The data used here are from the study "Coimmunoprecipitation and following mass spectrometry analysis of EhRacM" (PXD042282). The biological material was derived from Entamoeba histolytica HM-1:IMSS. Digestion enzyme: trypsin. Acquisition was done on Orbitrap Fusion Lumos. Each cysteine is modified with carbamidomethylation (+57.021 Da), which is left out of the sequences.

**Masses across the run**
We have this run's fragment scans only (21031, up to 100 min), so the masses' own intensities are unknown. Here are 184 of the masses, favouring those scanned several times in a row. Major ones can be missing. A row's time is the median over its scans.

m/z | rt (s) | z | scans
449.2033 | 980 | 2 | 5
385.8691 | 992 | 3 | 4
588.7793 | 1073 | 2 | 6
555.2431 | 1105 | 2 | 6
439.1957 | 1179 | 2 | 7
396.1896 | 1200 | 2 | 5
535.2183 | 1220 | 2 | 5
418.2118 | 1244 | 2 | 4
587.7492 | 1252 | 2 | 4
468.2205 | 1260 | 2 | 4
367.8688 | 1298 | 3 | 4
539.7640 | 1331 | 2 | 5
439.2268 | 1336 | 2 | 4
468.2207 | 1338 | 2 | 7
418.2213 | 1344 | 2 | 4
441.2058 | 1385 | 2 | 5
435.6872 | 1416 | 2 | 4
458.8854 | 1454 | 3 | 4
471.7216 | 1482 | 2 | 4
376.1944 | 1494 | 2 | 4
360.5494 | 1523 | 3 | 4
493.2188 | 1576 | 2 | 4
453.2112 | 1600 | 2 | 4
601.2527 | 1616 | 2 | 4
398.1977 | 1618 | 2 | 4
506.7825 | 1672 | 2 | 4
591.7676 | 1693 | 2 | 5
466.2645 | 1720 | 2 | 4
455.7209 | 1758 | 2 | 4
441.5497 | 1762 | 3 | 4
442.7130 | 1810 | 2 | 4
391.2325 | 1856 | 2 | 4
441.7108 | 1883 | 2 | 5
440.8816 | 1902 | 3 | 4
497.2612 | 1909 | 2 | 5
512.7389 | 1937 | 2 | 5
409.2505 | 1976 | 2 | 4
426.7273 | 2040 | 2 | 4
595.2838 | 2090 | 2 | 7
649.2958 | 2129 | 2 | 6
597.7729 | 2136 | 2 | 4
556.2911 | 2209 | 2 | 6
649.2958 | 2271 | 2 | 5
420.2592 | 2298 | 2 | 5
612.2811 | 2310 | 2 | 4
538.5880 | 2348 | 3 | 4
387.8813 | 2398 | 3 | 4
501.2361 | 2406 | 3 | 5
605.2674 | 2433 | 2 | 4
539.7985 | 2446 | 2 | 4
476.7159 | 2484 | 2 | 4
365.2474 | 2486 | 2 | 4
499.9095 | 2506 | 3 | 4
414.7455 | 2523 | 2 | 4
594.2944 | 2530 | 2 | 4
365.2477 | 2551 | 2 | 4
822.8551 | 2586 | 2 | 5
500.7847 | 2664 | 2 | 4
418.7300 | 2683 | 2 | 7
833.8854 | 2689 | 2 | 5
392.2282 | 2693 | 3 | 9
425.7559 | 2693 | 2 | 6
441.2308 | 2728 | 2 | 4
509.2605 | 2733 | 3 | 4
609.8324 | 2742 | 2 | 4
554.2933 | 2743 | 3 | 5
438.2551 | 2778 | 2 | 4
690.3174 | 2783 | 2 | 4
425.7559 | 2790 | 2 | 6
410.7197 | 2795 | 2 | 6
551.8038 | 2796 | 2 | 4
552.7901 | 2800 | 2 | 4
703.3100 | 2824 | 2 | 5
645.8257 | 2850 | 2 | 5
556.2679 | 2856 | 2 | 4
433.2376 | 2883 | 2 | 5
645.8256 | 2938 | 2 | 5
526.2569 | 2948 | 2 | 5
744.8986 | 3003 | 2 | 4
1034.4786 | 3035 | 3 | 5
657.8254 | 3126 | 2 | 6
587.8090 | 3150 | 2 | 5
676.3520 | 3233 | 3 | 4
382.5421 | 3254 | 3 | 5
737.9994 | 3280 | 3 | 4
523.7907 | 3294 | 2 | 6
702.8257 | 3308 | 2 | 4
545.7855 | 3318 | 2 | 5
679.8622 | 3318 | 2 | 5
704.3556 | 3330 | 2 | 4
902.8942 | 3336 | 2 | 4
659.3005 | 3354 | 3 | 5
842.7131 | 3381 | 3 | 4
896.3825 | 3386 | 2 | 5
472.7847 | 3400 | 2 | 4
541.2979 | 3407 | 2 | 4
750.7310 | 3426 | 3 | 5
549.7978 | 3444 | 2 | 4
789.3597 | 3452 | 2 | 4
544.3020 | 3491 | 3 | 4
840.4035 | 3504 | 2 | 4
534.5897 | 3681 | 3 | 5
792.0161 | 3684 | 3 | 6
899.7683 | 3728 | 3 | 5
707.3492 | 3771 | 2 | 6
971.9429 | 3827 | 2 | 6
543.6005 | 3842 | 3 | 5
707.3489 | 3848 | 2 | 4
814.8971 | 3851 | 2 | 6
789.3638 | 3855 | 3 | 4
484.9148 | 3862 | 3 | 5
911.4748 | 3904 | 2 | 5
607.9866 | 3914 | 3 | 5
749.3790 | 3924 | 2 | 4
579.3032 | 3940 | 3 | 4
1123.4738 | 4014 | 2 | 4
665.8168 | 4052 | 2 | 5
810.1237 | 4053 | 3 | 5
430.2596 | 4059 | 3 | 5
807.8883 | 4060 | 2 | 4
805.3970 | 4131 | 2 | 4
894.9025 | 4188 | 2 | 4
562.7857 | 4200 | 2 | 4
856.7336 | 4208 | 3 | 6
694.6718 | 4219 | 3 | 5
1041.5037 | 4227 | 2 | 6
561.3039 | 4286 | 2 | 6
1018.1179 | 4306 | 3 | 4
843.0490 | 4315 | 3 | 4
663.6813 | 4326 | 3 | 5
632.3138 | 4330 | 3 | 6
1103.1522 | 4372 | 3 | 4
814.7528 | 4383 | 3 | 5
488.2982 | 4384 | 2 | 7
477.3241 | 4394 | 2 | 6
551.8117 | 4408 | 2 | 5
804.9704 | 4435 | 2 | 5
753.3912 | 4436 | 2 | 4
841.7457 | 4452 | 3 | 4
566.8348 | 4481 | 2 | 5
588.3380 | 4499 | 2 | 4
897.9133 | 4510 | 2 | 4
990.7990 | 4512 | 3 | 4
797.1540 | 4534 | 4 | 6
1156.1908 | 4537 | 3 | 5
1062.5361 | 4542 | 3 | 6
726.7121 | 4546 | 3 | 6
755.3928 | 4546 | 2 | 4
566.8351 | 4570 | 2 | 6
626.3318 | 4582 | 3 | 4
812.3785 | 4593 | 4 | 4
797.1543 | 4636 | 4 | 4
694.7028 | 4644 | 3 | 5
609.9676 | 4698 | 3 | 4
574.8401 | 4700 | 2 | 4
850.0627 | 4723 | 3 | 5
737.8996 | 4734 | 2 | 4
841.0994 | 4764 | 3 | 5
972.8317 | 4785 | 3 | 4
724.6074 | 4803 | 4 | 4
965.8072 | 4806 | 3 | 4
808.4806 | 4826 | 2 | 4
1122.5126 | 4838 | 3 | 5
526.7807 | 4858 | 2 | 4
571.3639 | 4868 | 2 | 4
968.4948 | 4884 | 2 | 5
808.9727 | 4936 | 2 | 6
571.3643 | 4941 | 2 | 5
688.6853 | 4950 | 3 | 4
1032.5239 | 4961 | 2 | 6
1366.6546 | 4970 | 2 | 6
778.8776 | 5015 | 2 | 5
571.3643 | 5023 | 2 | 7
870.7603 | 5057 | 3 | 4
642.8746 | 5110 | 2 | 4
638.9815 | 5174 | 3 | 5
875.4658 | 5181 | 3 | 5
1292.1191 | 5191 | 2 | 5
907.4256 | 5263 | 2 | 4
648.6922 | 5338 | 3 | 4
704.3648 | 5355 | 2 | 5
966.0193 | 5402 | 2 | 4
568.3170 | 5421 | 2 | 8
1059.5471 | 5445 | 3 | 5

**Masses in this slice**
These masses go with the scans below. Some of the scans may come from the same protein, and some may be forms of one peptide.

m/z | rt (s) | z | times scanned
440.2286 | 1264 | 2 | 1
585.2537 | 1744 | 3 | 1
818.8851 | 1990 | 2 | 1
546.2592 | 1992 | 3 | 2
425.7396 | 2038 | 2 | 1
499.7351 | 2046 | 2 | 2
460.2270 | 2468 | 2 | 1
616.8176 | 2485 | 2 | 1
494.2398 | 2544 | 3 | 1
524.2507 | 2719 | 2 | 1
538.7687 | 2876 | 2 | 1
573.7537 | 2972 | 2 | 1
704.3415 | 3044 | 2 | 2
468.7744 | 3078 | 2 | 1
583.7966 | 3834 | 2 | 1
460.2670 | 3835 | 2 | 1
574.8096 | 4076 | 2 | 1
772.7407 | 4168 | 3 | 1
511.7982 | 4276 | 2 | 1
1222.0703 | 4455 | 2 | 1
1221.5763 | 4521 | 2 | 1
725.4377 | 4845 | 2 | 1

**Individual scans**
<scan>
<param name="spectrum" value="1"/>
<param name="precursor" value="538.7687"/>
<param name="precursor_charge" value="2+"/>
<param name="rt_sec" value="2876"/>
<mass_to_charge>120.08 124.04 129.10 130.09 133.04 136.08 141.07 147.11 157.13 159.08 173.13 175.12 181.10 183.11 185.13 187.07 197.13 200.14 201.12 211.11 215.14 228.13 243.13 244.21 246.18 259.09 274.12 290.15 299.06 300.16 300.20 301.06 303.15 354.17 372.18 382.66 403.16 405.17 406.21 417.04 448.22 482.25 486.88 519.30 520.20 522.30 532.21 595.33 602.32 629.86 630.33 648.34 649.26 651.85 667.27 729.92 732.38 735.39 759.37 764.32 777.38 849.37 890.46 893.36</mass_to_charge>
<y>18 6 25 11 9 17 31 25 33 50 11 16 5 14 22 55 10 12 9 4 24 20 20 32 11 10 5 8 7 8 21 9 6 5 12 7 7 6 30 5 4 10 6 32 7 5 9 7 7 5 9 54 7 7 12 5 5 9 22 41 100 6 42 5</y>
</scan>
Sequences that fit: {"GEIEELCVK": "99%"}
Protein: WD domain containing protein (EHI_103410, A0A8U0WQ03)
Fragment matches: 147.11 (y1+ +K), 246.18 (y2+ +V), 406.21 (y3+ +C), 519.30 (y4+ +L), 648.34 (y5+ +E), 777.38 (y6+ +E), 890.46 (y7+ +I), 187.07 (b2+ +GE), 300.16 (b3+ +I), 129.10 (y1-H2O+), 130.09 (y1-NH3+), 630.33 (y5-H2O+), 759.37 (y6-H2O+), 159.08 (a2+), 215.14 (int. EI-CO), 243.13 (int. EI), 259.09 (int. EE), 274.12 (int. LC), 354.17 (int. EIE-H2O), 372.18 (int. EIE), 403.16 (int. ELC), 532.21 (int. EELC), 133.04 (immonium C(cam))
Probably co-isolated: ALEPFDDDR, charge 2, m/z 539.25; its peaks: 175.12 (y1+), 185.13 (b2+), 290.15 (y2+), 405.17 (y3+), 520.20 (y4+), 667.27 (y5+), 764.32 (y6+), 893.36 (y7+)

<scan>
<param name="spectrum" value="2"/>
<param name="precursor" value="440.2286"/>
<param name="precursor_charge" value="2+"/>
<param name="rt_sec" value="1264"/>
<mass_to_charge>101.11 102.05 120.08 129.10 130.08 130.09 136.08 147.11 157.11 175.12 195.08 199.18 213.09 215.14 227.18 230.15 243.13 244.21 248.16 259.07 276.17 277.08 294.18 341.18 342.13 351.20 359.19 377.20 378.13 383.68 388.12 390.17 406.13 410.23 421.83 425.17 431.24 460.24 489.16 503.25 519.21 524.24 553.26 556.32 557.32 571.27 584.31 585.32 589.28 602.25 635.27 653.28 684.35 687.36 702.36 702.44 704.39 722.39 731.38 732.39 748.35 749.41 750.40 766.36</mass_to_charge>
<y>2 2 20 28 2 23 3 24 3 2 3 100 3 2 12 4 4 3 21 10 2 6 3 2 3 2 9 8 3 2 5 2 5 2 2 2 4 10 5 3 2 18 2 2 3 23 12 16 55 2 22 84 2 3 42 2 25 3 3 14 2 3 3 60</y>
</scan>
Sequences that fit: {"IIEM(ox)ETK": "90%", "LLEM(ox)ETK": "5%"}
Protein: WD domain containing protein (EHI_103410, A0A8U0WQ03)
Fragment matches under the best match: 147.11 (y1+ +K), 248.16 (y2+ +T), 377.20 (y3+ +E), 524.24 (y4+ +M(ox)), 653.28 (y5+ +E), 766.36 (y6+ +I), 383.68 (y6++), 227.18 (b2+ +II), 129.10 (y1-H2O+), 130.09 (y1-NH3+), 230.15 (y2-H2O+), 359.19 (y3-H2O+), 460.24 (y4-CH4SO+), 589.28 (y5-CH4SO+), 635.27 (y5-H2O+), 702.36 (y6-CH4SO+), 748.35 (y6-H2O+), 199.18 (a2+), 215.14 (int. IE-CO), 243.13 (int. IE), 259.07 (int. EM(ox)-H2O), 277.08 (int. EM(ox)), 378.13 (int. M(ox)ET), 388.12 (int. EM(ox)E-H2O), 390.17 (int. IEM(ox)), 406.13 (int. EM(ox)E), 519.21 (int. IEM(ox)E), 101.11 (immonium K), 102.05 (immonium E)

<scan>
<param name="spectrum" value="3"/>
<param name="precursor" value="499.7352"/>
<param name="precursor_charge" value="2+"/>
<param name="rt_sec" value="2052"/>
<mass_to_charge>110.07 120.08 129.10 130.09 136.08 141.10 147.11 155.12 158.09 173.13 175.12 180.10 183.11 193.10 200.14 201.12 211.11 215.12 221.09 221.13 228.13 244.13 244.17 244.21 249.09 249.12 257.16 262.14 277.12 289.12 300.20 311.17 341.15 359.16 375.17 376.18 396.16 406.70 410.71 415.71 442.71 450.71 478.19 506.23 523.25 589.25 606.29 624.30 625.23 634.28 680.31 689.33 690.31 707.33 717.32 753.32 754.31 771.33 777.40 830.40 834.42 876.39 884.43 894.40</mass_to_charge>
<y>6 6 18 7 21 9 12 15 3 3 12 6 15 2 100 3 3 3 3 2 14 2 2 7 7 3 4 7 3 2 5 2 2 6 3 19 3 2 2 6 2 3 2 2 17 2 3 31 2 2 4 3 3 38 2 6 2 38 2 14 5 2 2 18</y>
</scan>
Sequences that fit: {"NIM(ox)TFNDK": "99%"}
Protein: WD domain containing protein (EHI_103410, A0A8U0WQ03)
Fragment matches: 147.11 (y1+ +K), 262.14 (y2+ +D), 376.18 (y3+ +N), 523.25 (y4+ +F), 624.30 (y5+ +T), 771.33 (y6+ +M(ox)), 442.71 (y7++ +I), 228.13 (b2+ +NI), 375.17 (b3+ +M(ox)), 129.10 (y1-H2O+), 130.09 (y1-NH3+), 244.13 (y2-H2O+), 359.16 (y3-NH3+), 506.23 (y4-NH3+), 606.29 (y5-H2O+), 707.33 (y6-CH4SO+), 753.32 (y6-H2O+), 754.31 (y6-NH3+), 410.71 (y7-CH4SO++), 211.11 (b2-NH3+), 311.17 (b3-CH4SO+), 200.14 (a2+), 221.09 (int. M(ox)T-CO), 221.13 (int. TF-CO), 249.09 (int. M(ox)T), 249.12 (int. TF), 396.16 (int. M(ox)TF), 478.19 (int. TFND), 120.08 (immonium F)

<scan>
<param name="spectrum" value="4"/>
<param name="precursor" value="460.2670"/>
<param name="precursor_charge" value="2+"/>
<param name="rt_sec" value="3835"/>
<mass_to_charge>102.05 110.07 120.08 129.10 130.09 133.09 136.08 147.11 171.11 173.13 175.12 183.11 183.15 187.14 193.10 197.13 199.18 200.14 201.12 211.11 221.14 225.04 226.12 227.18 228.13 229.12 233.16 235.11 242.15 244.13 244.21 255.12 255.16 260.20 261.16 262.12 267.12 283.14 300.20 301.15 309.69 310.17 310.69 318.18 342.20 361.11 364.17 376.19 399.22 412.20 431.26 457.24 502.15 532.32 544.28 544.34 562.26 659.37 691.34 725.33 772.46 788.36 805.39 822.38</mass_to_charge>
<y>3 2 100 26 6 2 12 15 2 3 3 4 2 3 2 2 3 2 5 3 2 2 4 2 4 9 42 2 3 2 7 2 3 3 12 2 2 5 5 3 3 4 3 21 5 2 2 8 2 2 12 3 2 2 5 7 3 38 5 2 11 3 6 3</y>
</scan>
Sequences that fit: {"FLDLIGNK": "85%", "FLDLLGNK": "15%"}
Protein: a variant or close relative of WD domain containing protein (EHI_103410, A0A8U0WQ03)
Fragment matches under the best match: 147.11 (y1+ +K), 318.18 (y3+ +GN), 431.26 (y4+ +I), 544.34 (y5+ +L), 772.46 (y7+ +LD), 261.16 (b2+ +FL), 376.19 (b3+ +D), 659.37 (b6+ +LIG), 129.10 (y1-H2O+), 130.09 (y1-NH3+), 244.13 (y2-NH3+), 301.15 (y3-NH3+), 233.16 (a2+), 171.11 (int. IG), 199.18 (int. LI-CO), 201.12 (int. LD-CO), 227.18 (int. LI), 229.12 (int. LD), 342.20 (int. LDL), 399.22 (int. DLIG), 120.08 (immonium F)

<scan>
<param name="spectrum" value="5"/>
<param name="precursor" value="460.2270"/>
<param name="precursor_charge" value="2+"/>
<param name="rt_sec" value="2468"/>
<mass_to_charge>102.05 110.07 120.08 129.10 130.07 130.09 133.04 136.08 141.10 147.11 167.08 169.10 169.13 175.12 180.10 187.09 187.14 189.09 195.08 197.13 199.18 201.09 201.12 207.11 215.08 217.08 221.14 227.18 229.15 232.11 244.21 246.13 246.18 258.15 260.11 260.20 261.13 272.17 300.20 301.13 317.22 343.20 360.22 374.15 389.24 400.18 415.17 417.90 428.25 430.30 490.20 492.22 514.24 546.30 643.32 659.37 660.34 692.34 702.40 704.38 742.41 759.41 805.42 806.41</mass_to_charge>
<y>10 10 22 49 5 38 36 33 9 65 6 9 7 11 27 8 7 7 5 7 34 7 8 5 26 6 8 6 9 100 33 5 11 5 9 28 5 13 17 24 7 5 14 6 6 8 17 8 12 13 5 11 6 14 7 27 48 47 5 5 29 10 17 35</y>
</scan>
Sequences that fit: {"CVNWNVK": "99%"}
Protein: WD domain containing protein (EHI_103410, A0A8U0WQ03)
Fragment matches: 147.11 (y1+ +K), 246.18 (y2+ +V), 360.22 (y3+ +N), 546.30 (y4+ +W), 660.34 (y5+ +N), 759.41 (y6+ +V), 260.11 (b2+ +CV), 374.15 (b3+ +N), 129.10 (y1-H2O+), 130.09 (y1-NH3+), 229.15 (y2-NH3+), 343.20 (y3-NH3+), 643.32 (y5-NH3+), 133.04 (a1+), 232.11 (a2+), 415.17 (int. NWN), 514.24 (int. VNWN)
Probably co-isolated: IM(ox)NDLGIK, charge 2, m/z 460.25; its peaks: 260.20 (y2+), 261.13 (b2+), 317.22 (y3+), 430.30 (y4+), 490.20 (b4+), 659.37 (y6+), 806.41 (y7+)

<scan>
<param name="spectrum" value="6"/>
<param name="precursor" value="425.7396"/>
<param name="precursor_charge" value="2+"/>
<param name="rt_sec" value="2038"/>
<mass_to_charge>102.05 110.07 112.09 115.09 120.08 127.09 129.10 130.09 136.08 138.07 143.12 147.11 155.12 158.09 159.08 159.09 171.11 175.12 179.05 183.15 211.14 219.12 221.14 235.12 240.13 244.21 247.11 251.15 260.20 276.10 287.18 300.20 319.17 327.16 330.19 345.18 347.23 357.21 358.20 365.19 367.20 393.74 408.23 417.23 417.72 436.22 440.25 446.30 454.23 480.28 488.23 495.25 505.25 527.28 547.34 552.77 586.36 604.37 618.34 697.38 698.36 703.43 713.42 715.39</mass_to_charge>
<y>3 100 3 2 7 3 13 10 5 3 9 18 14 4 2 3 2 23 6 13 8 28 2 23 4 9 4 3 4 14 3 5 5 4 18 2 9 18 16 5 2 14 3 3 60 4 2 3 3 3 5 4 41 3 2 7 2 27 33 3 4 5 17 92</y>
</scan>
Sequences that fit: {"M(ox)VGTVSIK": "99%"}
Protein: WD domain containing protein (EHI_103410, A0A8U0WQ03)
Fragment matches: 147.11 (y1+ +K), 260.20 (y2+ +I), 347.23 (y3+ +S), 446.30 (y4+ +V), 547.34 (y5+ +T), 604.37 (y6+ +G), 703.43 (y7+ +V), 247.11 (b2+ +M(ox)V), 129.10 (y1-H2O+), 130.09 (y1-NH3+), 586.36 (y6-H2O+), 240.13 (b3-CH4SO+), 440.25 (b5-CH4SO+), 527.28 (b6-CH4SO+), 219.12 (a2+), 393.74 (prec-CH4SO++), 417.23 (prec-NH3++)
Probably co-isolated: HPLWGSR, charge 2, m/z 426.73; its peaks: 175.12 (y1+), 235.12 (b2+), 319.17 (y3+), 505.25 (y4+), 618.34 (y5+), 715.39 (y6+)

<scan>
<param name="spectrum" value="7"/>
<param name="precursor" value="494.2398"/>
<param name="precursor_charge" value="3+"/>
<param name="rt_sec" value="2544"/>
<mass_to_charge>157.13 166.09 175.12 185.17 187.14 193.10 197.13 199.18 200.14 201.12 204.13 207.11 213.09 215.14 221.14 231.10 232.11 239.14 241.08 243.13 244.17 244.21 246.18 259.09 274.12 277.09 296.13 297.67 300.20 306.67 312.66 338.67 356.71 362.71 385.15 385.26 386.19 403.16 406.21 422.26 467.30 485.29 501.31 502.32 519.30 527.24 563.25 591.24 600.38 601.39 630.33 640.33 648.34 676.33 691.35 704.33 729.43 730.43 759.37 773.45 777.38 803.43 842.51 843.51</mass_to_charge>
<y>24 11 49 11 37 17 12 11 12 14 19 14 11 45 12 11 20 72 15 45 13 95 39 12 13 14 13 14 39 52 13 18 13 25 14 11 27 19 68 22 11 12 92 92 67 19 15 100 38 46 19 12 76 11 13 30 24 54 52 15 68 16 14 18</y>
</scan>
Against scan 1, the neutral mass is about 404.17 Da heavier. The peaks in common include scan 1's y2+, y3+, y4+, y5+ and y6+. Shifted by that mass: scan 1's b2+ to 591.24 (b5+ here), b3+ to 704.33 (b6+ here).
Sequences that fit: {"M(ox)EKGEIEELCVK": "99%"}
Protein: WD domain containing protein (EHI_103410, A0A8U0WQ03)
Fragment matches: 246.18 (y2+ +VK), 406.21 (y3+ +C), 519.30 (y4+ +L), 648.34 (y5+ +E), 777.38 (y6+ +E), 277.09 (b2+ +M(ox)E), 591.24 (b5+ +KGE), 296.13 (b5++), 704.33 (b6+ +I), 630.33 (y5-H2O+), 759.37 (y6-H2O+), 213.09 (b2-CH4SO+), 527.24 (b5-CH4SO+), 640.33 (b6-CH4SO+), 563.25 (a5+), 676.33 (a6+), 385.15 (int. ELC-H2O), 403.16 (int. ELC)

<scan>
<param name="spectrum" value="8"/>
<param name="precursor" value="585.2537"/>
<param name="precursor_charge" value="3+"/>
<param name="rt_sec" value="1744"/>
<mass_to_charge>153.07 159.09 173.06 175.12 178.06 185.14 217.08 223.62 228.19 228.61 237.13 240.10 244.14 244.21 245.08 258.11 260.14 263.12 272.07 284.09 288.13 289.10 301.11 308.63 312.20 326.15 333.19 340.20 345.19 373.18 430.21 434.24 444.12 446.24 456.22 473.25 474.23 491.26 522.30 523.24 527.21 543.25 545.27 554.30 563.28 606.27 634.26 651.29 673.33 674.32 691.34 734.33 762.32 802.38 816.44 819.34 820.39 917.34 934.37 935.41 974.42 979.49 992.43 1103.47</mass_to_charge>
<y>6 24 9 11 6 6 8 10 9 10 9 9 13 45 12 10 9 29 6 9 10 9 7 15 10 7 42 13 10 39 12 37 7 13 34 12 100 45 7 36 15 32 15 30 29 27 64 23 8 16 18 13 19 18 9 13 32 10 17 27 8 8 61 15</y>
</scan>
Sequences that fit: {"RSETCQGDEQETWK": "99%"}
Protein: WD domain containing protein (EHI_103410, A0A8U0WQ03)
Fragment matches: 333.19 (y2+ +WK), 434.24 (y3+ +T), 563.28 (y4+ +E), 691.34 (y5+ +Q), 820.39 (y6+ +E), 935.41 (y7+ +D), 992.43 (y8+ +G), 244.14 (b2+ +RS), 373.18 (b3+ +E), 474.23 (b4+ +T), 634.26 (b5+ +C), 762.32 (b6+ +Q), 819.34 (b7+ +G), 934.37 (b8+ +D), 545.27 (y4-H2O+), 673.33 (y5-H2O+), 674.32 (y5-NH3+), 974.42 (y8-H2O+), 1103.47 (y9-NH3+), 456.22 (b4-H2O+), 228.61 (b4-H2O++), 308.63 (b5-H2O++), 917.34 (b8-NH3+), 345.19 (a3+), 446.24 (a4+), 606.27 (a5+), 734.33 (a6+), 173.06 (int. GD), 217.08 (int. SE), 240.10 (int. EQ-H2O), 245.08 (int. DE), 258.11 (int. EQ), 260.14 (int. TW-CO), 288.13 (int. TW), 289.10 (int. CQ), 301.11 (int. QGD), 159.09 (immonium W)

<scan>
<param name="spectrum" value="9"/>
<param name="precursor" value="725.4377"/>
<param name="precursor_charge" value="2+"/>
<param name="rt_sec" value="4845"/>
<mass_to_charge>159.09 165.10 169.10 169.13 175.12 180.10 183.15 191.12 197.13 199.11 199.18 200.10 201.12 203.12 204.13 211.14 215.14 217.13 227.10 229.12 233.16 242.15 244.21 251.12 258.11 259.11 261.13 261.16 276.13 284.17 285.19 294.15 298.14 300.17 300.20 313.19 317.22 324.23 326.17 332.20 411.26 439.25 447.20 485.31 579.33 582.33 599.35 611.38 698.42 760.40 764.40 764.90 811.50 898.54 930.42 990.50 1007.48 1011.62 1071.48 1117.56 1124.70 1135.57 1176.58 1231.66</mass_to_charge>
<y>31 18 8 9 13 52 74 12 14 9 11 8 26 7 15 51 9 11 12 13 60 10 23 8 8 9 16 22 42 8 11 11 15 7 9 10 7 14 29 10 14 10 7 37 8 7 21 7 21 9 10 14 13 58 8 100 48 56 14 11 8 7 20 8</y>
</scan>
Sequences that fit: {"LDPIISLVNPALGK": "99%"}
Protein: TBC/Rab GTPase activating domain containing protein (EHI_121850, C4M5D1)
Fragment matches: 204.13 (y2+ +GK), 317.22 (y3+ +L), 485.31 (y5+ +PA), 599.35 (y6+ +N), 698.42 (y7+ +V), 811.50 (y8+ +L), 898.54 (y9+ +S), 1011.62 (y10+ +I), 1124.70 (y11+ +I), 611.38 (y12++ +P), 229.12 (b2+ +LD), 326.17 (b3+ +P), 439.25 (b4+ +I), 582.33 (y6-NH3+), 201.12 (a2+), 411.26 (a4+), 242.15 (int. ALG), 324.23 (int. PII)

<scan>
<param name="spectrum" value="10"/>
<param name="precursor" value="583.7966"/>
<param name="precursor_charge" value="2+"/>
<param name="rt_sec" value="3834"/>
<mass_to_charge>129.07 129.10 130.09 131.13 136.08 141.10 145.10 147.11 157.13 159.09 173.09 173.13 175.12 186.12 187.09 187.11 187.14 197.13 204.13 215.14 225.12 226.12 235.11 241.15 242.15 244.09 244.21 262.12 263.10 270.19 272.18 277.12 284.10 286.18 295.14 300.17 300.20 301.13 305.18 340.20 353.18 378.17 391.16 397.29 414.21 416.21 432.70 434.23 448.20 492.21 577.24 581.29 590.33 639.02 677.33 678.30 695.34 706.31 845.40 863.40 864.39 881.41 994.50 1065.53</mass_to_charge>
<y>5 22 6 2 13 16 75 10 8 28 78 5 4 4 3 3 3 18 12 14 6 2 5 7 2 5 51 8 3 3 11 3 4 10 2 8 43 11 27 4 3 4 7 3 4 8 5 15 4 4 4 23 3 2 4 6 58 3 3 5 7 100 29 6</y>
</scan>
Sequences that fit: {"TAIWNFETGK": "99%"}
Protein: WD domain containing protein (EHI_103410, A0A8U0WQ03)
Fragment matches: 147.11 (y1+ +K), 204.13 (y2+ +G), 305.18 (y3+ +T), 434.23 (y4+ +E), 581.29 (y5+ +F), 695.34 (y6+ +N), 881.41 (y7+ +W), 994.50 (y8+ +I), 1065.53 (y9+ +A), 173.09 (b2+ +TA), 286.18 (b3+ +I), 129.10 (y1-H2O+), 130.09 (y1-NH3+), 186.12 (y2-H2O+), 187.11 (y2-NH3+), 416.21 (y4-H2O+), 677.33 (y6-H2O+), 678.30 (y6-NH3+), 863.40 (y7-H2O+), 864.39 (y7-NH3+), 432.70 (y7-NH3++), 145.10 (a2+), 262.12 (int. NF), 272.18 (int. IW-CO), 277.12 (int. FE), 300.17 (int. IW), 301.13 (int. WN), 378.17 (int. FET), 391.16 (int. NFE), 414.21 (int. IWN), 448.20 (int. WNF), 492.21 (int. NFET), 577.24 (int. WNFE), 159.09 (immonium W)

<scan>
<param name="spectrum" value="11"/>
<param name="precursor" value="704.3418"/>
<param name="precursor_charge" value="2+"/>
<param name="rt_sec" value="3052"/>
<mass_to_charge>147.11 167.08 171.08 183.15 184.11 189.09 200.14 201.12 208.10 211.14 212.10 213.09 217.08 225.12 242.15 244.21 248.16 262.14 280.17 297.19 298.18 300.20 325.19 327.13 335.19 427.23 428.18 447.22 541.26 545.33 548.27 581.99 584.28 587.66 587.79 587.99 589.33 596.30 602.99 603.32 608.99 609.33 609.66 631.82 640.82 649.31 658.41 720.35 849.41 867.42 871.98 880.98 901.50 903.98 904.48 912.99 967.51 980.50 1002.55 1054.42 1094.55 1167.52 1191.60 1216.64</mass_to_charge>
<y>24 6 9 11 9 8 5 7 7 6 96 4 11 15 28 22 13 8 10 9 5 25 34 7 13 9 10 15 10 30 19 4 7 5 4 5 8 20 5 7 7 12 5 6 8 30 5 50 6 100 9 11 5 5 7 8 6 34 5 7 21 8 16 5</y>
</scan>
Sequences that fit: {"TDPNIFATTGQDK": "99%"}
Protein: WD domain containing protein (EHI_103410, A0A8U0WQ03)
Fragment matches: 147.11 (y1+ +K), 262.14 (y2+ +D), 447.22 (y4+ +GQ), 548.27 (y5+ +T), 649.31 (y6+ +T), 720.35 (y7+ +A), 867.42 (y8+ +F), 980.50 (y9+ +I), 1094.55 (y10+ +N), 1191.60 (y11+ +P), 596.30 (y11++), 217.08 (b2+ +TD), 428.18 (b4+ +PN), 541.26 (b5+ +I), 849.41 (y8-H2O+), 587.79 (y11-NH3++), 189.09 (a2+), 184.11 (int. PN-CO), 212.10 (int. PN), 213.09 (int. DP), 325.19 (int. PNI), 327.13 (int. DPN)

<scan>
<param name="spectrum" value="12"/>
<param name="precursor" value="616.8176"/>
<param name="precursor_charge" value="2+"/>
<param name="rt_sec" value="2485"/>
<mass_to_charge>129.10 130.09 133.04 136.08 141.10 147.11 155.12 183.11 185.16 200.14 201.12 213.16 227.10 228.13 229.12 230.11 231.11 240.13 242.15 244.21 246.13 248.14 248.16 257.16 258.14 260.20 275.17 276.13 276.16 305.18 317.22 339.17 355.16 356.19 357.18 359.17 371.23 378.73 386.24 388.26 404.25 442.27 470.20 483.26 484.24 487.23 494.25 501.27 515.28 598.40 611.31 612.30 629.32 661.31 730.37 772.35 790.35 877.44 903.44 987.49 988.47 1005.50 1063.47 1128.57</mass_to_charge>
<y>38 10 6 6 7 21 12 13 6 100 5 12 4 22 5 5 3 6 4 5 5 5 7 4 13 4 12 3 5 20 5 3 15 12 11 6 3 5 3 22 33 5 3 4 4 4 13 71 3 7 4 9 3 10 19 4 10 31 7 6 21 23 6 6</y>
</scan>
Sequences that fit: {"NIQFTQPEQK": "99%"}
Protein: WD domain containing protein (EHI_103410, A0A8U0WQ03)
Fragment matches: 147.11 (y1+ +K), 275.17 (y2+ +Q), 501.27 (y4+ +PE), 629.32 (y5+ +Q), 730.37 (y6+ +T), 877.44 (y7+ +F), 1005.50 (y8+ +Q), 228.13 (b2+ +NI), 356.19 (b3+ +Q), 129.10 (y1-H2O+), 130.09 (y1-NH3+), 257.16 (y2-H2O+), 258.14 (y2-NH3+), 483.26 (y4-H2O+), 484.24 (y4-NH3+), 611.31 (y5-H2O+), 612.30 (y5-NH3+), 357.18 (y6-NH3++), 987.49 (y8-H2O+), 988.47 (y8-NH3+), 494.25 (y8-H2O++), 339.17 (b3-NH3+), 200.14 (a2+), 227.10 (int. PE), 230.11 (int. TQ), 242.15 (int. IQ), 248.14 (int. QF-CO), 276.13 (int. QF), 355.16 (int. QPE)

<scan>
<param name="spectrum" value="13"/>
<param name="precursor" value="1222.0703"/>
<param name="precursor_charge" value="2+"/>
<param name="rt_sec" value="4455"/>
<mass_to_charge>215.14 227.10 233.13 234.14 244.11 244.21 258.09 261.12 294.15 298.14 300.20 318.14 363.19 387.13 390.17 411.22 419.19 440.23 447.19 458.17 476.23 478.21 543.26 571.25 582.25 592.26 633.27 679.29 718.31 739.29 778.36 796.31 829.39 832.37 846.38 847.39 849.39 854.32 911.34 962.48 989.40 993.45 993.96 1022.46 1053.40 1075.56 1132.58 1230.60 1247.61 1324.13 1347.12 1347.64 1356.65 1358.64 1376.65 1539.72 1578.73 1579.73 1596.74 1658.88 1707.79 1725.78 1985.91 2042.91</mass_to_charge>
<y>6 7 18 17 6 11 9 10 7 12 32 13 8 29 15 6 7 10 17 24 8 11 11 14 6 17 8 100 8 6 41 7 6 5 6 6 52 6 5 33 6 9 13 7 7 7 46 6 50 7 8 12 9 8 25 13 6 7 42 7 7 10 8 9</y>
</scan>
Sequences that fit: {"LTWGPYEGYEN(deam)GIIAVSNDESK": "99%"}
Protein: WD domain containing protein (EHI_103410, A0A8U0WQ03)
Fragment matches: 234.14 (y2+ +SK), 363.19 (y3+ +E), 478.21 (y4+ +D), 592.26 (y5+ +N), 679.29 (y6+ +S), 778.36 (y7+ +V), 849.39 (y8+ +A), 962.48 (y9+ +I), 1075.56 (y10+ +I), 1132.58 (y11+ +G), 1247.61 (y12+ +N(deam)), 1376.65 (y13+ +E), 1539.72 (y14+ +Y), 1596.74 (y15+ +G), 1725.78 (y16+ +E), 1985.91 (y18+ +PY), 993.45 (y18++), 2042.91 (y19+ +G), 215.14 (b2+ +LT), 847.39 (b7+), 832.37 (y8-NH3+), 1230.60 (y12-NH3+), 1358.64 (y13-H2O+), 1578.73 (y15-H2O+), 440.23 (b4-H2O+), 829.39 (b7-H2O+), 233.13 (int. PY-CO), 244.11 (int. WG), 261.12 (int. PY), 318.14 (int. GPY), 390.17 (int. PYE), 447.19 (int. GPYE), 739.29 (int. PYEGYE), 993.96 (y18++ isotope), 1579.73 (y15-H2O+ isotope)

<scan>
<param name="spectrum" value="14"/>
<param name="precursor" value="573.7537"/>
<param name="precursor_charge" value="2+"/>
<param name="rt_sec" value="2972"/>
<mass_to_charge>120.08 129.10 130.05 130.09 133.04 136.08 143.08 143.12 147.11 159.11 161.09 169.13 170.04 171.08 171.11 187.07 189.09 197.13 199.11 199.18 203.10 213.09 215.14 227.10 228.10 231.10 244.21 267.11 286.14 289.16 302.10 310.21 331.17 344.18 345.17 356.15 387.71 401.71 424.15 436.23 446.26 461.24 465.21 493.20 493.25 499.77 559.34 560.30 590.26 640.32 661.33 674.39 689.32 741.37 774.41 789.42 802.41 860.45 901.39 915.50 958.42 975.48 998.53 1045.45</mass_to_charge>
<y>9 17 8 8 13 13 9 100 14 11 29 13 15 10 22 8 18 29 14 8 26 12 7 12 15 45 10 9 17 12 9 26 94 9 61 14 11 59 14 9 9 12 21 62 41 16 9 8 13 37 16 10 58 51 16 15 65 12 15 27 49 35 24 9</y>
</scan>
Sequences that fit: {"TSGCTFGFGGR": "99%"}
Protein: WD domain containing protein (EHI_103410, A0A8U0WQ03)
Fragment matches: 289.16 (y3+ +GGR), 436.23 (y4+ +F), 493.25 (y5+ +G), 640.32 (y6+ +F), 741.37 (y7+ +T), 958.42 (y9+ +GC), 1045.45 (y10+ +S), 189.09 (b2+ +TS), 171.08 (b2-H2O+), 228.10 (b3-H2O+), 161.09 (a2+), 120.08 (immonium F), 133.04 (immonium C(cam))

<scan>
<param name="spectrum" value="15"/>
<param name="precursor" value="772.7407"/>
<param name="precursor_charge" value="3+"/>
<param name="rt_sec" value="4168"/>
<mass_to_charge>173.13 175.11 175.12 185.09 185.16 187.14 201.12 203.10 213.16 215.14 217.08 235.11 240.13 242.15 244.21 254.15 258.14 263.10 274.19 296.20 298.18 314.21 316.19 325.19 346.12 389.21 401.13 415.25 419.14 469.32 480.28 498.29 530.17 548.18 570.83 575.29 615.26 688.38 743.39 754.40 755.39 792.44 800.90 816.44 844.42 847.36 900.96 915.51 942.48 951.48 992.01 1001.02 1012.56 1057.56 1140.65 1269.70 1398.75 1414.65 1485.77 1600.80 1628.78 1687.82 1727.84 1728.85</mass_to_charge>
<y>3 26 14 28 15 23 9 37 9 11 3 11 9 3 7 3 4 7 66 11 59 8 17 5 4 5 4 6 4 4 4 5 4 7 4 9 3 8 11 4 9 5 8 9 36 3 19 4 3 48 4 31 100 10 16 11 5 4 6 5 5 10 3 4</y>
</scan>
Sequences that fit: {"TTIVTISDSEEKPVQLWDVR": "99%"}
Protein: WD domain containing protein (EHI_103410, A0A8U0WQ03)
Fragment matches: 175.12 (y1+ +R), 274.19 (y2+ +V), 389.21 (y3+ +D), 575.29 (y4+ +W), 688.38 (y5+ +L), 816.44 (y6+ +Q), 915.51 (y7+ +V), 1012.56 (y8+ +P), 1140.65 (y9+ +K), 570.83 (y9++), 1269.70 (y10+ +E), 1398.75 (y11+ +E), 1485.77 (y12+ +S), 743.39 (y12++), 1600.80 (y13+ +D), 800.90 (y13++), 1687.82 (y14+ +S), 844.42 (y14++), 900.96 (y15++ +I), 951.48 (y16++ +T), 1001.02 (y17++ +V), 1057.56 (y18++ +I), 203.10 (b2+ +TT), 316.19 (b3+ +I), 415.25 (b4+ +V), 942.48 (y16-H2O++), 992.01 (y17-H2O++), 185.09 (b2-H2O+), 298.18 (b3-H2O+), 498.29 (b5-H2O+), 175.11 (a2+), 173.13 (int. VT-CO), 185.16 (int. IV-CO), 187.14 (int. TI-CO), 201.12 (int. VT), 213.16 (int. IV), 215.14 (int. TI), 217.08 (int. SE), 240.13 (int. EK-H2O), 242.15 (int. QL), 258.14 (int. EK), 296.20 (int. TIV-H2O), 314.21 (int. TIV), 325.19 (int. PVQ), 346.12 (int. SEE), 419.14 (int. SDSE)

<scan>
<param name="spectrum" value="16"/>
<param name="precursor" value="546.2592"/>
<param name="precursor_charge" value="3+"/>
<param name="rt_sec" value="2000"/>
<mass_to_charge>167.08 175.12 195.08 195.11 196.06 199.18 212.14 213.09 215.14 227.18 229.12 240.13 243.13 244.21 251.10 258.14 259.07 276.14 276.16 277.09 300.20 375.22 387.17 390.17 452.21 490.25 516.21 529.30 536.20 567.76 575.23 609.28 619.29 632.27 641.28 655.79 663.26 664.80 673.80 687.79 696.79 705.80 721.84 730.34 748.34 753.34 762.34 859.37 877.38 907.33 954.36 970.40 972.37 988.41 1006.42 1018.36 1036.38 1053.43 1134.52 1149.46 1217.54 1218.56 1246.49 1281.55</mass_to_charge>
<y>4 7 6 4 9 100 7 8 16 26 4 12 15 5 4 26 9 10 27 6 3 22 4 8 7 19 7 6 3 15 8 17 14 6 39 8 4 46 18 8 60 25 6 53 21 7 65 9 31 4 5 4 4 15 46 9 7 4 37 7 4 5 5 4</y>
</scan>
Sequences that fit: {"ILEM(ox)KEEEEDVEK": "99%"}
Protein: WD domain containing protein (EHI_103410, A0A8U0WQ03)
Fragment matches: 276.16 (y2+ +EK), 375.22 (y3+ +V), 490.25 (y4+ +D), 619.29 (y5+ +E), 748.34 (y6+ +E), 877.38 (y7+ +E), 1006.42 (y8+ +E), 1134.52 (y9+ +K), 567.76 (y9++), 1281.55 (y10+ +M(ox)), 641.28 (y10++), 705.80 (y11++ +E), 762.34 (y12++ +L), 227.18 (b2+ +IL), 258.14 (y2-H2O+), 859.37 (y7-H2O+), 988.41 (y8-H2O+), 609.28 (y10-CH4SO++), 632.27 (y10-H2O++), 673.80 (y11-CH4SO++), 696.79 (y11-H2O++), 730.34 (y12-CH4SO++), 753.34 (y12-H2O++), 199.18 (a2+), 215.14 (int. LE-CO), 229.12 (int. VE), 243.13 (int. LE), 259.07 (int. EM(ox)-H2O), 276.14 (int. M(ox)K), 277.09 (int. EM(ox)), 390.17 (int. LEM(ox))

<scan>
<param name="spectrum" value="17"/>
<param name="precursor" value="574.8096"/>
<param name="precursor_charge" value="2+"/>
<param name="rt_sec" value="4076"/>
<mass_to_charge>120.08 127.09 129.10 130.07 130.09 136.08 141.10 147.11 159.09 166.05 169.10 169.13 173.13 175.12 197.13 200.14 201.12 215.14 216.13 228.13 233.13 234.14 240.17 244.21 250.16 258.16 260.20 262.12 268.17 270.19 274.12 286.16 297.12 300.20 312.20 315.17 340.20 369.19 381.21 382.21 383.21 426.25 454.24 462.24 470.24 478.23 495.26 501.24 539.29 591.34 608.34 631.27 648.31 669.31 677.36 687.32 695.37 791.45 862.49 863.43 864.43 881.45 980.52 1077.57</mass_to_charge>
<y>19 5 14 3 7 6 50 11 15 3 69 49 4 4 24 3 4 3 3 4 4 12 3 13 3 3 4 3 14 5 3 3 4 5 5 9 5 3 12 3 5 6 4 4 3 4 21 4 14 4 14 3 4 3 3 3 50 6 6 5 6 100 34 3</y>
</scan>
Sequences that fit: {"APVWSINFSK": "99%"}
Protein: WD domain containing protein (EHI_103410, A0A8U0WQ03)
Fragment matches: 147.11 (y1+ +K), 234.14 (y2+ +S), 381.21 (y3+ +F), 495.26 (y4+ +N), 608.34 (y5+ +I), 695.37 (y6+ +S), 881.45 (y7+ +W), 980.52 (y8+ +V), 1077.57 (y9+ +P), 539.29 (y9++), 169.10 (b2+ +AP), 268.17 (b3+ +V), 454.24 (b4+ +W), 129.10 (y1-H2O+), 130.09 (y1-NH3+), 216.13 (y2-H2O+), 478.23 (y4-NH3+), 677.36 (y6-H2O+), 863.43 (y7-H2O+), 864.43 (y7-NH3+), 250.16 (b3-H2O+), 141.10 (a2+), 240.17 (a3+), 426.25 (a4+), 169.13 (int. PV-CO), 173.13 (int. SI-CO), 197.13 (int. PV), 200.14 (int. IN-CO), 201.12 (int. SI), 228.13 (int. IN), 258.16 (int. VW-CO), 262.12 (int. NF), 274.12 (int. WS), 286.16 (int. VW), 315.17 (int. SIN), 383.21 (int. PVW), 462.24 (int. SINF), 470.24 (int. PVWS), 501.24 (int. WSIN), 120.08 (immonium F), 159.09 (immonium W)

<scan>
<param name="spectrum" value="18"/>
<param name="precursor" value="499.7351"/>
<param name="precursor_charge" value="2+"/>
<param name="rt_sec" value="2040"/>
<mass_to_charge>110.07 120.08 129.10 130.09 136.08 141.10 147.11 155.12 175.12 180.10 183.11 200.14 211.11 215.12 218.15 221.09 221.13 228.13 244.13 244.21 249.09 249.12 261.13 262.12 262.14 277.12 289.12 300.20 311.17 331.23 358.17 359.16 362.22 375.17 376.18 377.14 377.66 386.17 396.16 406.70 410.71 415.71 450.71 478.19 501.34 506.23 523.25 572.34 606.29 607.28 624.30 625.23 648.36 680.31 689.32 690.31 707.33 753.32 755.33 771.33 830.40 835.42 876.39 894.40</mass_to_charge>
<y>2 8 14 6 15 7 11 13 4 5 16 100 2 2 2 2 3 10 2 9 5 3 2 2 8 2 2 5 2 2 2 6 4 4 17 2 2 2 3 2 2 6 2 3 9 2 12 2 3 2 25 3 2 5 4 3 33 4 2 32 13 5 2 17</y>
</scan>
Same precursor as scan 3 and at about the same time. The peaks in common include that scan's b2+, b3+, y1+, y2+, y3+, y4+, y5+ and y6+.
Sequences that fit: {"NIM(ox)TFNDK": "99%"}
Protein: WD domain containing protein (EHI_103410, A0A8U0WQ03)
Fragment matches: 147.11 (y1+ +K), 262.14 (y2+ +D), 376.18 (y3+ +N), 523.25 (y4+ +F), 624.30 (y5+ +T), 771.33 (y6+ +M(ox)), 386.17 (y6++), 228.13 (b2+ +NI), 375.17 (b3+ +M(ox)), 129.10 (y1-H2O+), 130.09 (y1-NH3+), 244.13 (y2-H2O+), 358.17 (y3-H2O+), 359.16 (y3-NH3+), 506.23 (y4-NH3+), 606.29 (y5-H2O+), 707.33 (y6-CH4SO+), 753.32 (y6-H2O+), 211.11 (b2-NH3+), 311.17 (b3-CH4SO+), 200.14 (a2+), 221.09 (int. M(ox)T-CO), 221.13 (int. TF-CO), 249.09 (int. M(ox)T), 249.12 (int. TF), 261.13 (int. IM(ox)), 262.12 (int. FN), 377.14 (int. FND), 396.16 (int. M(ox)TF), 478.19 (int. TFND), 120.08 (immonium F)

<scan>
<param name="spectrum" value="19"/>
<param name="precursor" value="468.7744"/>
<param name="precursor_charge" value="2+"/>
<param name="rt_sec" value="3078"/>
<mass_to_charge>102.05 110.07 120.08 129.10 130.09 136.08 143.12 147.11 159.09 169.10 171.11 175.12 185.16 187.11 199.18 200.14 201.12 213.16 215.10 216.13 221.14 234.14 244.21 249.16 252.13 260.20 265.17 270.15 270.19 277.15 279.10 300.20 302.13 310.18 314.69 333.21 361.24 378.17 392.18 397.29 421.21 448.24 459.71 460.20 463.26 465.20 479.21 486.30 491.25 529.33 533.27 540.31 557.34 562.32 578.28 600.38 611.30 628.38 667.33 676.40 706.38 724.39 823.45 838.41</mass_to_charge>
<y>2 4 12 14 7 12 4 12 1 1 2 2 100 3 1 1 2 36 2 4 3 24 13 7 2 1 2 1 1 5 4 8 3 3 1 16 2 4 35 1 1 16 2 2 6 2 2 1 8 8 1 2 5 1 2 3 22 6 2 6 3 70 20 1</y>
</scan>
Sequences that fit: {"IVLYDVSK": "99%"}
Protein: WD domain containing protein (EHI_103410, A0A8U0WQ03)
Fragment matches: 147.11 (y1+ +K), 234.14 (y2+ +S), 333.21 (y3+ +V), 448.24 (y4+ +D), 611.30 (y5+ +Y), 724.39 (y6+ +L), 823.45 (y7+ +V), 213.16 (b2+ +IV), 129.10 (y1-H2O+), 130.09 (y1-NH3+), 216.13 (y2-H2O+), 706.38 (y6-H2O+), 185.16 (a2+), 169.10 (int. VS-H2O), 187.11 (int. VS), 215.10 (int. DV), 249.16 (int. LY-CO), 277.15 (int. LY), 279.10 (int. YD), 302.13 (int. DVS), 378.17 (int. YDV), 392.18 (int. LYD), 465.20 (int. YDVS), 491.25 (int. VLYD), 136.08 (immonium Y)

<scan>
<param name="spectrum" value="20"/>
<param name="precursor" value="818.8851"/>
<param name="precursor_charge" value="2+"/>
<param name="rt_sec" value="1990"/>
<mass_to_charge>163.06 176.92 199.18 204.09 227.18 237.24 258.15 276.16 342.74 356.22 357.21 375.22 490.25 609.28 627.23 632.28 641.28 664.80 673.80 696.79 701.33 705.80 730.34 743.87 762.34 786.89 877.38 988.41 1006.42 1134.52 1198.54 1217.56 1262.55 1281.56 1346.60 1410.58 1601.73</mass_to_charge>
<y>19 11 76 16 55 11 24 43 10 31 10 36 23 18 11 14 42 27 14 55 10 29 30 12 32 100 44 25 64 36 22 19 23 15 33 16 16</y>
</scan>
The same neutral mass as scan 16, at another charge and at about the same time. The peaks in common include that scan's y4+, y7+, y8+, y9+, y10+, y10++, y11++ and y12++.
Sequences that fit: {"ILEM(ox)KEEEEDVEK": "99%"}
Protein: WD domain containing protein (EHI_103410, A0A8U0WQ03)
Fragment matches: 276.16 (y2+ +EK), 375.22 (y3+ +V), 490.25 (y4+ +D), 877.38 (y7+ +EEE), 1006.42 (y8+ +E), 1134.52 (y9+ +K), 1281.56 (y10+ +M(ox)), 641.28 (y10++), 1410.58 (y11+ +E), 705.80 (y11++), 762.34 (y12++ +L), 227.18 (b2+ +IL), 356.22 (b3+ +E), 1262.55 (b10+), 258.15 (y2-H2O+), 357.21 (y3-H2O+), 988.41 (y8-H2O+), 1217.56 (y10-CH4SO+), 609.28 (y10-CH4SO++), 632.28 (y10-H2O++), 1346.60 (y11-CH4SO+), 673.80 (y11-CH4SO++), 696.79 (y11-H2O++), 730.34 (y12-CH4SO++), 199.18 (a2+), 786.89 (prec-CH4SO++)

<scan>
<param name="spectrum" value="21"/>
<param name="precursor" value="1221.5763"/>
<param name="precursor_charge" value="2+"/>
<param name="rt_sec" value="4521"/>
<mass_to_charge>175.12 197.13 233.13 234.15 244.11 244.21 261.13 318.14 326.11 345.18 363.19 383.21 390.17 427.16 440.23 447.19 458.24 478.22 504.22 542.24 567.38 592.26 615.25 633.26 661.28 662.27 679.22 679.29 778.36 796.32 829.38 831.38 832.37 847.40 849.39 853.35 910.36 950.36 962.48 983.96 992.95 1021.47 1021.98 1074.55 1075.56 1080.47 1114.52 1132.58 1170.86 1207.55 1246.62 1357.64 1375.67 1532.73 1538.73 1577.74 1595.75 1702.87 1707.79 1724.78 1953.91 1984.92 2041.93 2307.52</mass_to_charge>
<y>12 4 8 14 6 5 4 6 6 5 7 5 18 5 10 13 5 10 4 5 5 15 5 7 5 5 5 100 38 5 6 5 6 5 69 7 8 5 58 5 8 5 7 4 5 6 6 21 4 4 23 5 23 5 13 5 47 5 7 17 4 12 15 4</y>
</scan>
Against scan 13, this peptide measures about 0.99 Da lighter. The peaks in common include scan 13's y4+, y5+, y6+, y7+, y8+, y9+, y10+ and y11+. Moved by the same mass: scan 13's y12+ to 1246.62, y13+ to 1375.67, y14+ to 1538.73, y15+ to 1595.75, y16+ to 1724.78.
Sequences that fit: {"LTWGPYEGYENGIIAVSNDESK": "99%"}
Protein: WD domain containing protein (EHI_103410, A0A8U0WQ03)
Fragment matches: 234.15 (y2+ +SK), 363.19 (y3+ +E), 478.22 (y4+ +D), 592.26 (y5+ +N), 679.29 (y6+ +S), 778.36 (y7+ +V), 849.39 (y8+ +A), 962.48 (y9+ +I), 1075.56 (y10+ +I), 1132.58 (y11+ +G), 1246.62 (y12+ +N), 1375.67 (y13+ +E), 1538.73 (y14+ +Y), 1595.75 (y15+ +G), 1724.78 (y16+ +E), 1984.92 (y18+ +PY), 992.95 (y18++), 2041.93 (y19+ +G), 1021.47 (y19++), 1114.52 (y20++ +W), 458.24 (b4+), 847.40 (b7+ +PYE), 345.18 (y3-H2O+), 661.28 (y6-H2O+), 831.38 (y8-H2O+), 832.37 (y8-NH3+), 1357.64 (y13-H2O+), 1577.74 (y15-H2O+), 983.96 (y18-H2O++), 197.13 (b2-H2O+), 383.21 (b3-H2O+), 440.23 (b4-H2O+), 829.38 (b7-H2O+), 233.13 (int. PY-CO), 244.11 (int. WG), 261.13 (int. PY), 318.14 (int. GPY), 390.17 (int. PYE), 447.19 (int. GPYE), 1021.98 (y19++ isotope)

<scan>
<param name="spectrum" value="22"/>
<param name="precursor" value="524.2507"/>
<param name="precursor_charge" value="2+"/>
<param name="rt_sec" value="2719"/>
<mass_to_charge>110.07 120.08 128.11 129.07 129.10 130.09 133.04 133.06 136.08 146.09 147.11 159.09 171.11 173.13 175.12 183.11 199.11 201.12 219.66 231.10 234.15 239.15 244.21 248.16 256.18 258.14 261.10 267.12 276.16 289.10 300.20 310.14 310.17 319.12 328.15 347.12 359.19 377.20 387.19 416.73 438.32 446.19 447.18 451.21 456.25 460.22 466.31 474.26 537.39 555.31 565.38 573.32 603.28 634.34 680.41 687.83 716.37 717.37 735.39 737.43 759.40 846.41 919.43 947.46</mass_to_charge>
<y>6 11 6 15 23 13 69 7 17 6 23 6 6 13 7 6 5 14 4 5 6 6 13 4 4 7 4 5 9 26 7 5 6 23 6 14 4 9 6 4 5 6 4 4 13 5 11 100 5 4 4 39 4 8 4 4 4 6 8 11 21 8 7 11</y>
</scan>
Sequences that fit: {"GACWVPTEK": "99%"}
Protein: WD domain containing protein (EHI_103410, A0A8U0WQ03)
Fragment matches: 147.11 (y1+ +K), 276.16 (y2+ +E), 377.20 (y3+ +T), 474.26 (y4+ +P), 573.32 (y5+ +V), 759.40 (y6+ +W), 919.43 (y7+ +C), 460.22 (y7++), 129.07 (b2+ +GA), 289.10 (b3+ +C), 129.10 (y1-H2O+), 130.09 (y1-NH3+), 258.14 (y2-H2O+), 359.19 (y3-H2O+), 456.25 (y4-H2O+), 555.31 (y5-H2O+), 451.21 (y7-H2O++), 261.10 (a3+), 171.11 (int. PT-CO), 199.11 (int. PT), 231.10 (int. TE), 310.14 (int. PTE-H2O), 319.12 (int. CW-CO), 328.15 (int. PTE), 347.12 (int. CW), 446.19 (int. CWV), 133.04 (immonium C(cam)), 159.09 (immonium W)

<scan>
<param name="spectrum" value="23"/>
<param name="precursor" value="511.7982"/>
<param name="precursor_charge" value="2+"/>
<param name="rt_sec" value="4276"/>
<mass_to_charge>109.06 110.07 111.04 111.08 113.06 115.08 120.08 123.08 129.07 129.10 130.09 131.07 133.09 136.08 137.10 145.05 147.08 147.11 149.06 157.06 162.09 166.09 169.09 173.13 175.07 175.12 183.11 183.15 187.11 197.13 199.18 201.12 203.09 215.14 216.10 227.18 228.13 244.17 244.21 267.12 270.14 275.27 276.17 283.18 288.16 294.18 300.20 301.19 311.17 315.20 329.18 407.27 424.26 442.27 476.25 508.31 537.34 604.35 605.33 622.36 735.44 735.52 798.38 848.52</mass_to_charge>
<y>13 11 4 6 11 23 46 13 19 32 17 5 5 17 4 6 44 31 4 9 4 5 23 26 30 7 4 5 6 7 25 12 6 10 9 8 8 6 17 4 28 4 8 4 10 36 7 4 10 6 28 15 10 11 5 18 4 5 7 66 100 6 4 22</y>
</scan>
Sequences that fit: {"SSIINTLFK": "99%"}
Protein: G domain-containing protein (EHI_007360, B1N432)
Fragment matches: 147.11 (y1+ +K), 294.18 (y2+ +F), 407.27 (y3+ +L), 508.31 (y4+ +T), 622.36 (y5+ +N), 735.44 (y6+ +I), 848.52 (y7+ +I), 175.07 (b2+ +SS), 288.16 (b3+ +I), 129.10 (y1-H2O+), 130.09 (y1-NH3+), 276.17 (y2-H2O+), 604.35 (y5-H2O+), 605.33 (y5-NH3+), 157.06 (b2-H2O+), 270.14 (b3-H2O+), 147.08 (a2+), 173.13 (int. SI-CO), 183.11 (int. SI-H2O), 197.13 (int. TL-H2O), 199.18 (int. II-CO), 201.12 (int. SI), 215.14 (int. TL), 216.10 (int. NT), 227.18 (int. II), 228.13 (int. IN), 311.17 (int. INT-H2O), 329.18 (int. INT), 442.27 (int. IINT), 476.25 (int. NTLF), 120.08 (immonium F)

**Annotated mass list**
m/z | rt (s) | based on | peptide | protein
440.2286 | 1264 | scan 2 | IIEM(ox)ETK | WD domain containing protein (A0A8U0WQ03)
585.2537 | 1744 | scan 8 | RSETCQGDEQETWK | WD domain containing protein (A0A8U0WQ03)
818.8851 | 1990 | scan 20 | ILEM(ox)KEEEEDVEK | WD domain containing protein (A0A8U0WQ03)
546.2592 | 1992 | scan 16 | ILEM(ox)KEEEEDVEK | WD domain containing protein (A0A8U0WQ03)
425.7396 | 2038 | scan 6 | M(ox)VGTVSIK | WD domain containing protein (A0A8U0WQ03)
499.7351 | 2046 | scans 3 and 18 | NIM(ox)TFNDK | WD domain containing protein (A0A8U0WQ03)
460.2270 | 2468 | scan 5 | CVNWNVK | WD domain containing protein (A0A8U0WQ03)
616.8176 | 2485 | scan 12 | NIQFTQPEQK | WD domain containing protein (A0A8U0WQ03)
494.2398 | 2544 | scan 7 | M(ox)EKGEIEELCVK | WD domain containing protein (A0A8U0WQ03)
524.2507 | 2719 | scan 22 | GACWVPTEK | WD domain containing protein (A0A8U0WQ03)
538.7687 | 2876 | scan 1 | GEIEELCVK | WD domain containing protein (A0A8U0WQ03)
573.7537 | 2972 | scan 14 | TSGCTFGFGGR | WD domain containing protein (A0A8U0WQ03)
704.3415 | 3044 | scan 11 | TDPNIFATTGQDK | WD domain containing protein (A0A8U0WQ03)
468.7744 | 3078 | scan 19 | IVLYDVSK | WD domain containing protein (A0A8U0WQ03)
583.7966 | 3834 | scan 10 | TAIWNFETGK | WD domain containing protein (A0A8U0WQ03)
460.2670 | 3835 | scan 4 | FLDLIGNK | a variant or close relative of WD domain containing protein (A0A8U0WQ03)
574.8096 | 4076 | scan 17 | APVWSINFSK | WD domain containing protein (A0A8U0WQ03)
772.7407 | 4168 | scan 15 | TTIVTISDSEEKPVQLWDVR | WD domain containing protein (A0A8U0WQ03)
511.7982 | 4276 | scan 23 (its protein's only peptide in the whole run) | SSIINTLFK | G domain-containing protein (B1N432) (rests on one peptide)
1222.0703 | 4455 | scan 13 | LTWGPYEGYEN(deam)GIIAVSNDESK | WD domain containing protein (A0A8U0WQ03)
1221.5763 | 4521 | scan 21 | LTWGPYEGYENGIIAVSNDESK | WD domain containing protein (A0A8U0WQ03)
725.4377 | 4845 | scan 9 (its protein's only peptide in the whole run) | LDPIISLVNPALGK | TBC/Rab GTPase activating domain containing protein (C4M5D1) (rests on one peptide)

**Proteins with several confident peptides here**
- Scans 1, 2, 3, 4, 5, 6, 7, 8, 10, 11, 12, 13, 14, 15, 16, 17, 18, 19, 20, 21 and 22: 18 peptides of WD domain containing protein (EHI_103410, A0A8U0WQ03) or of its close relatives.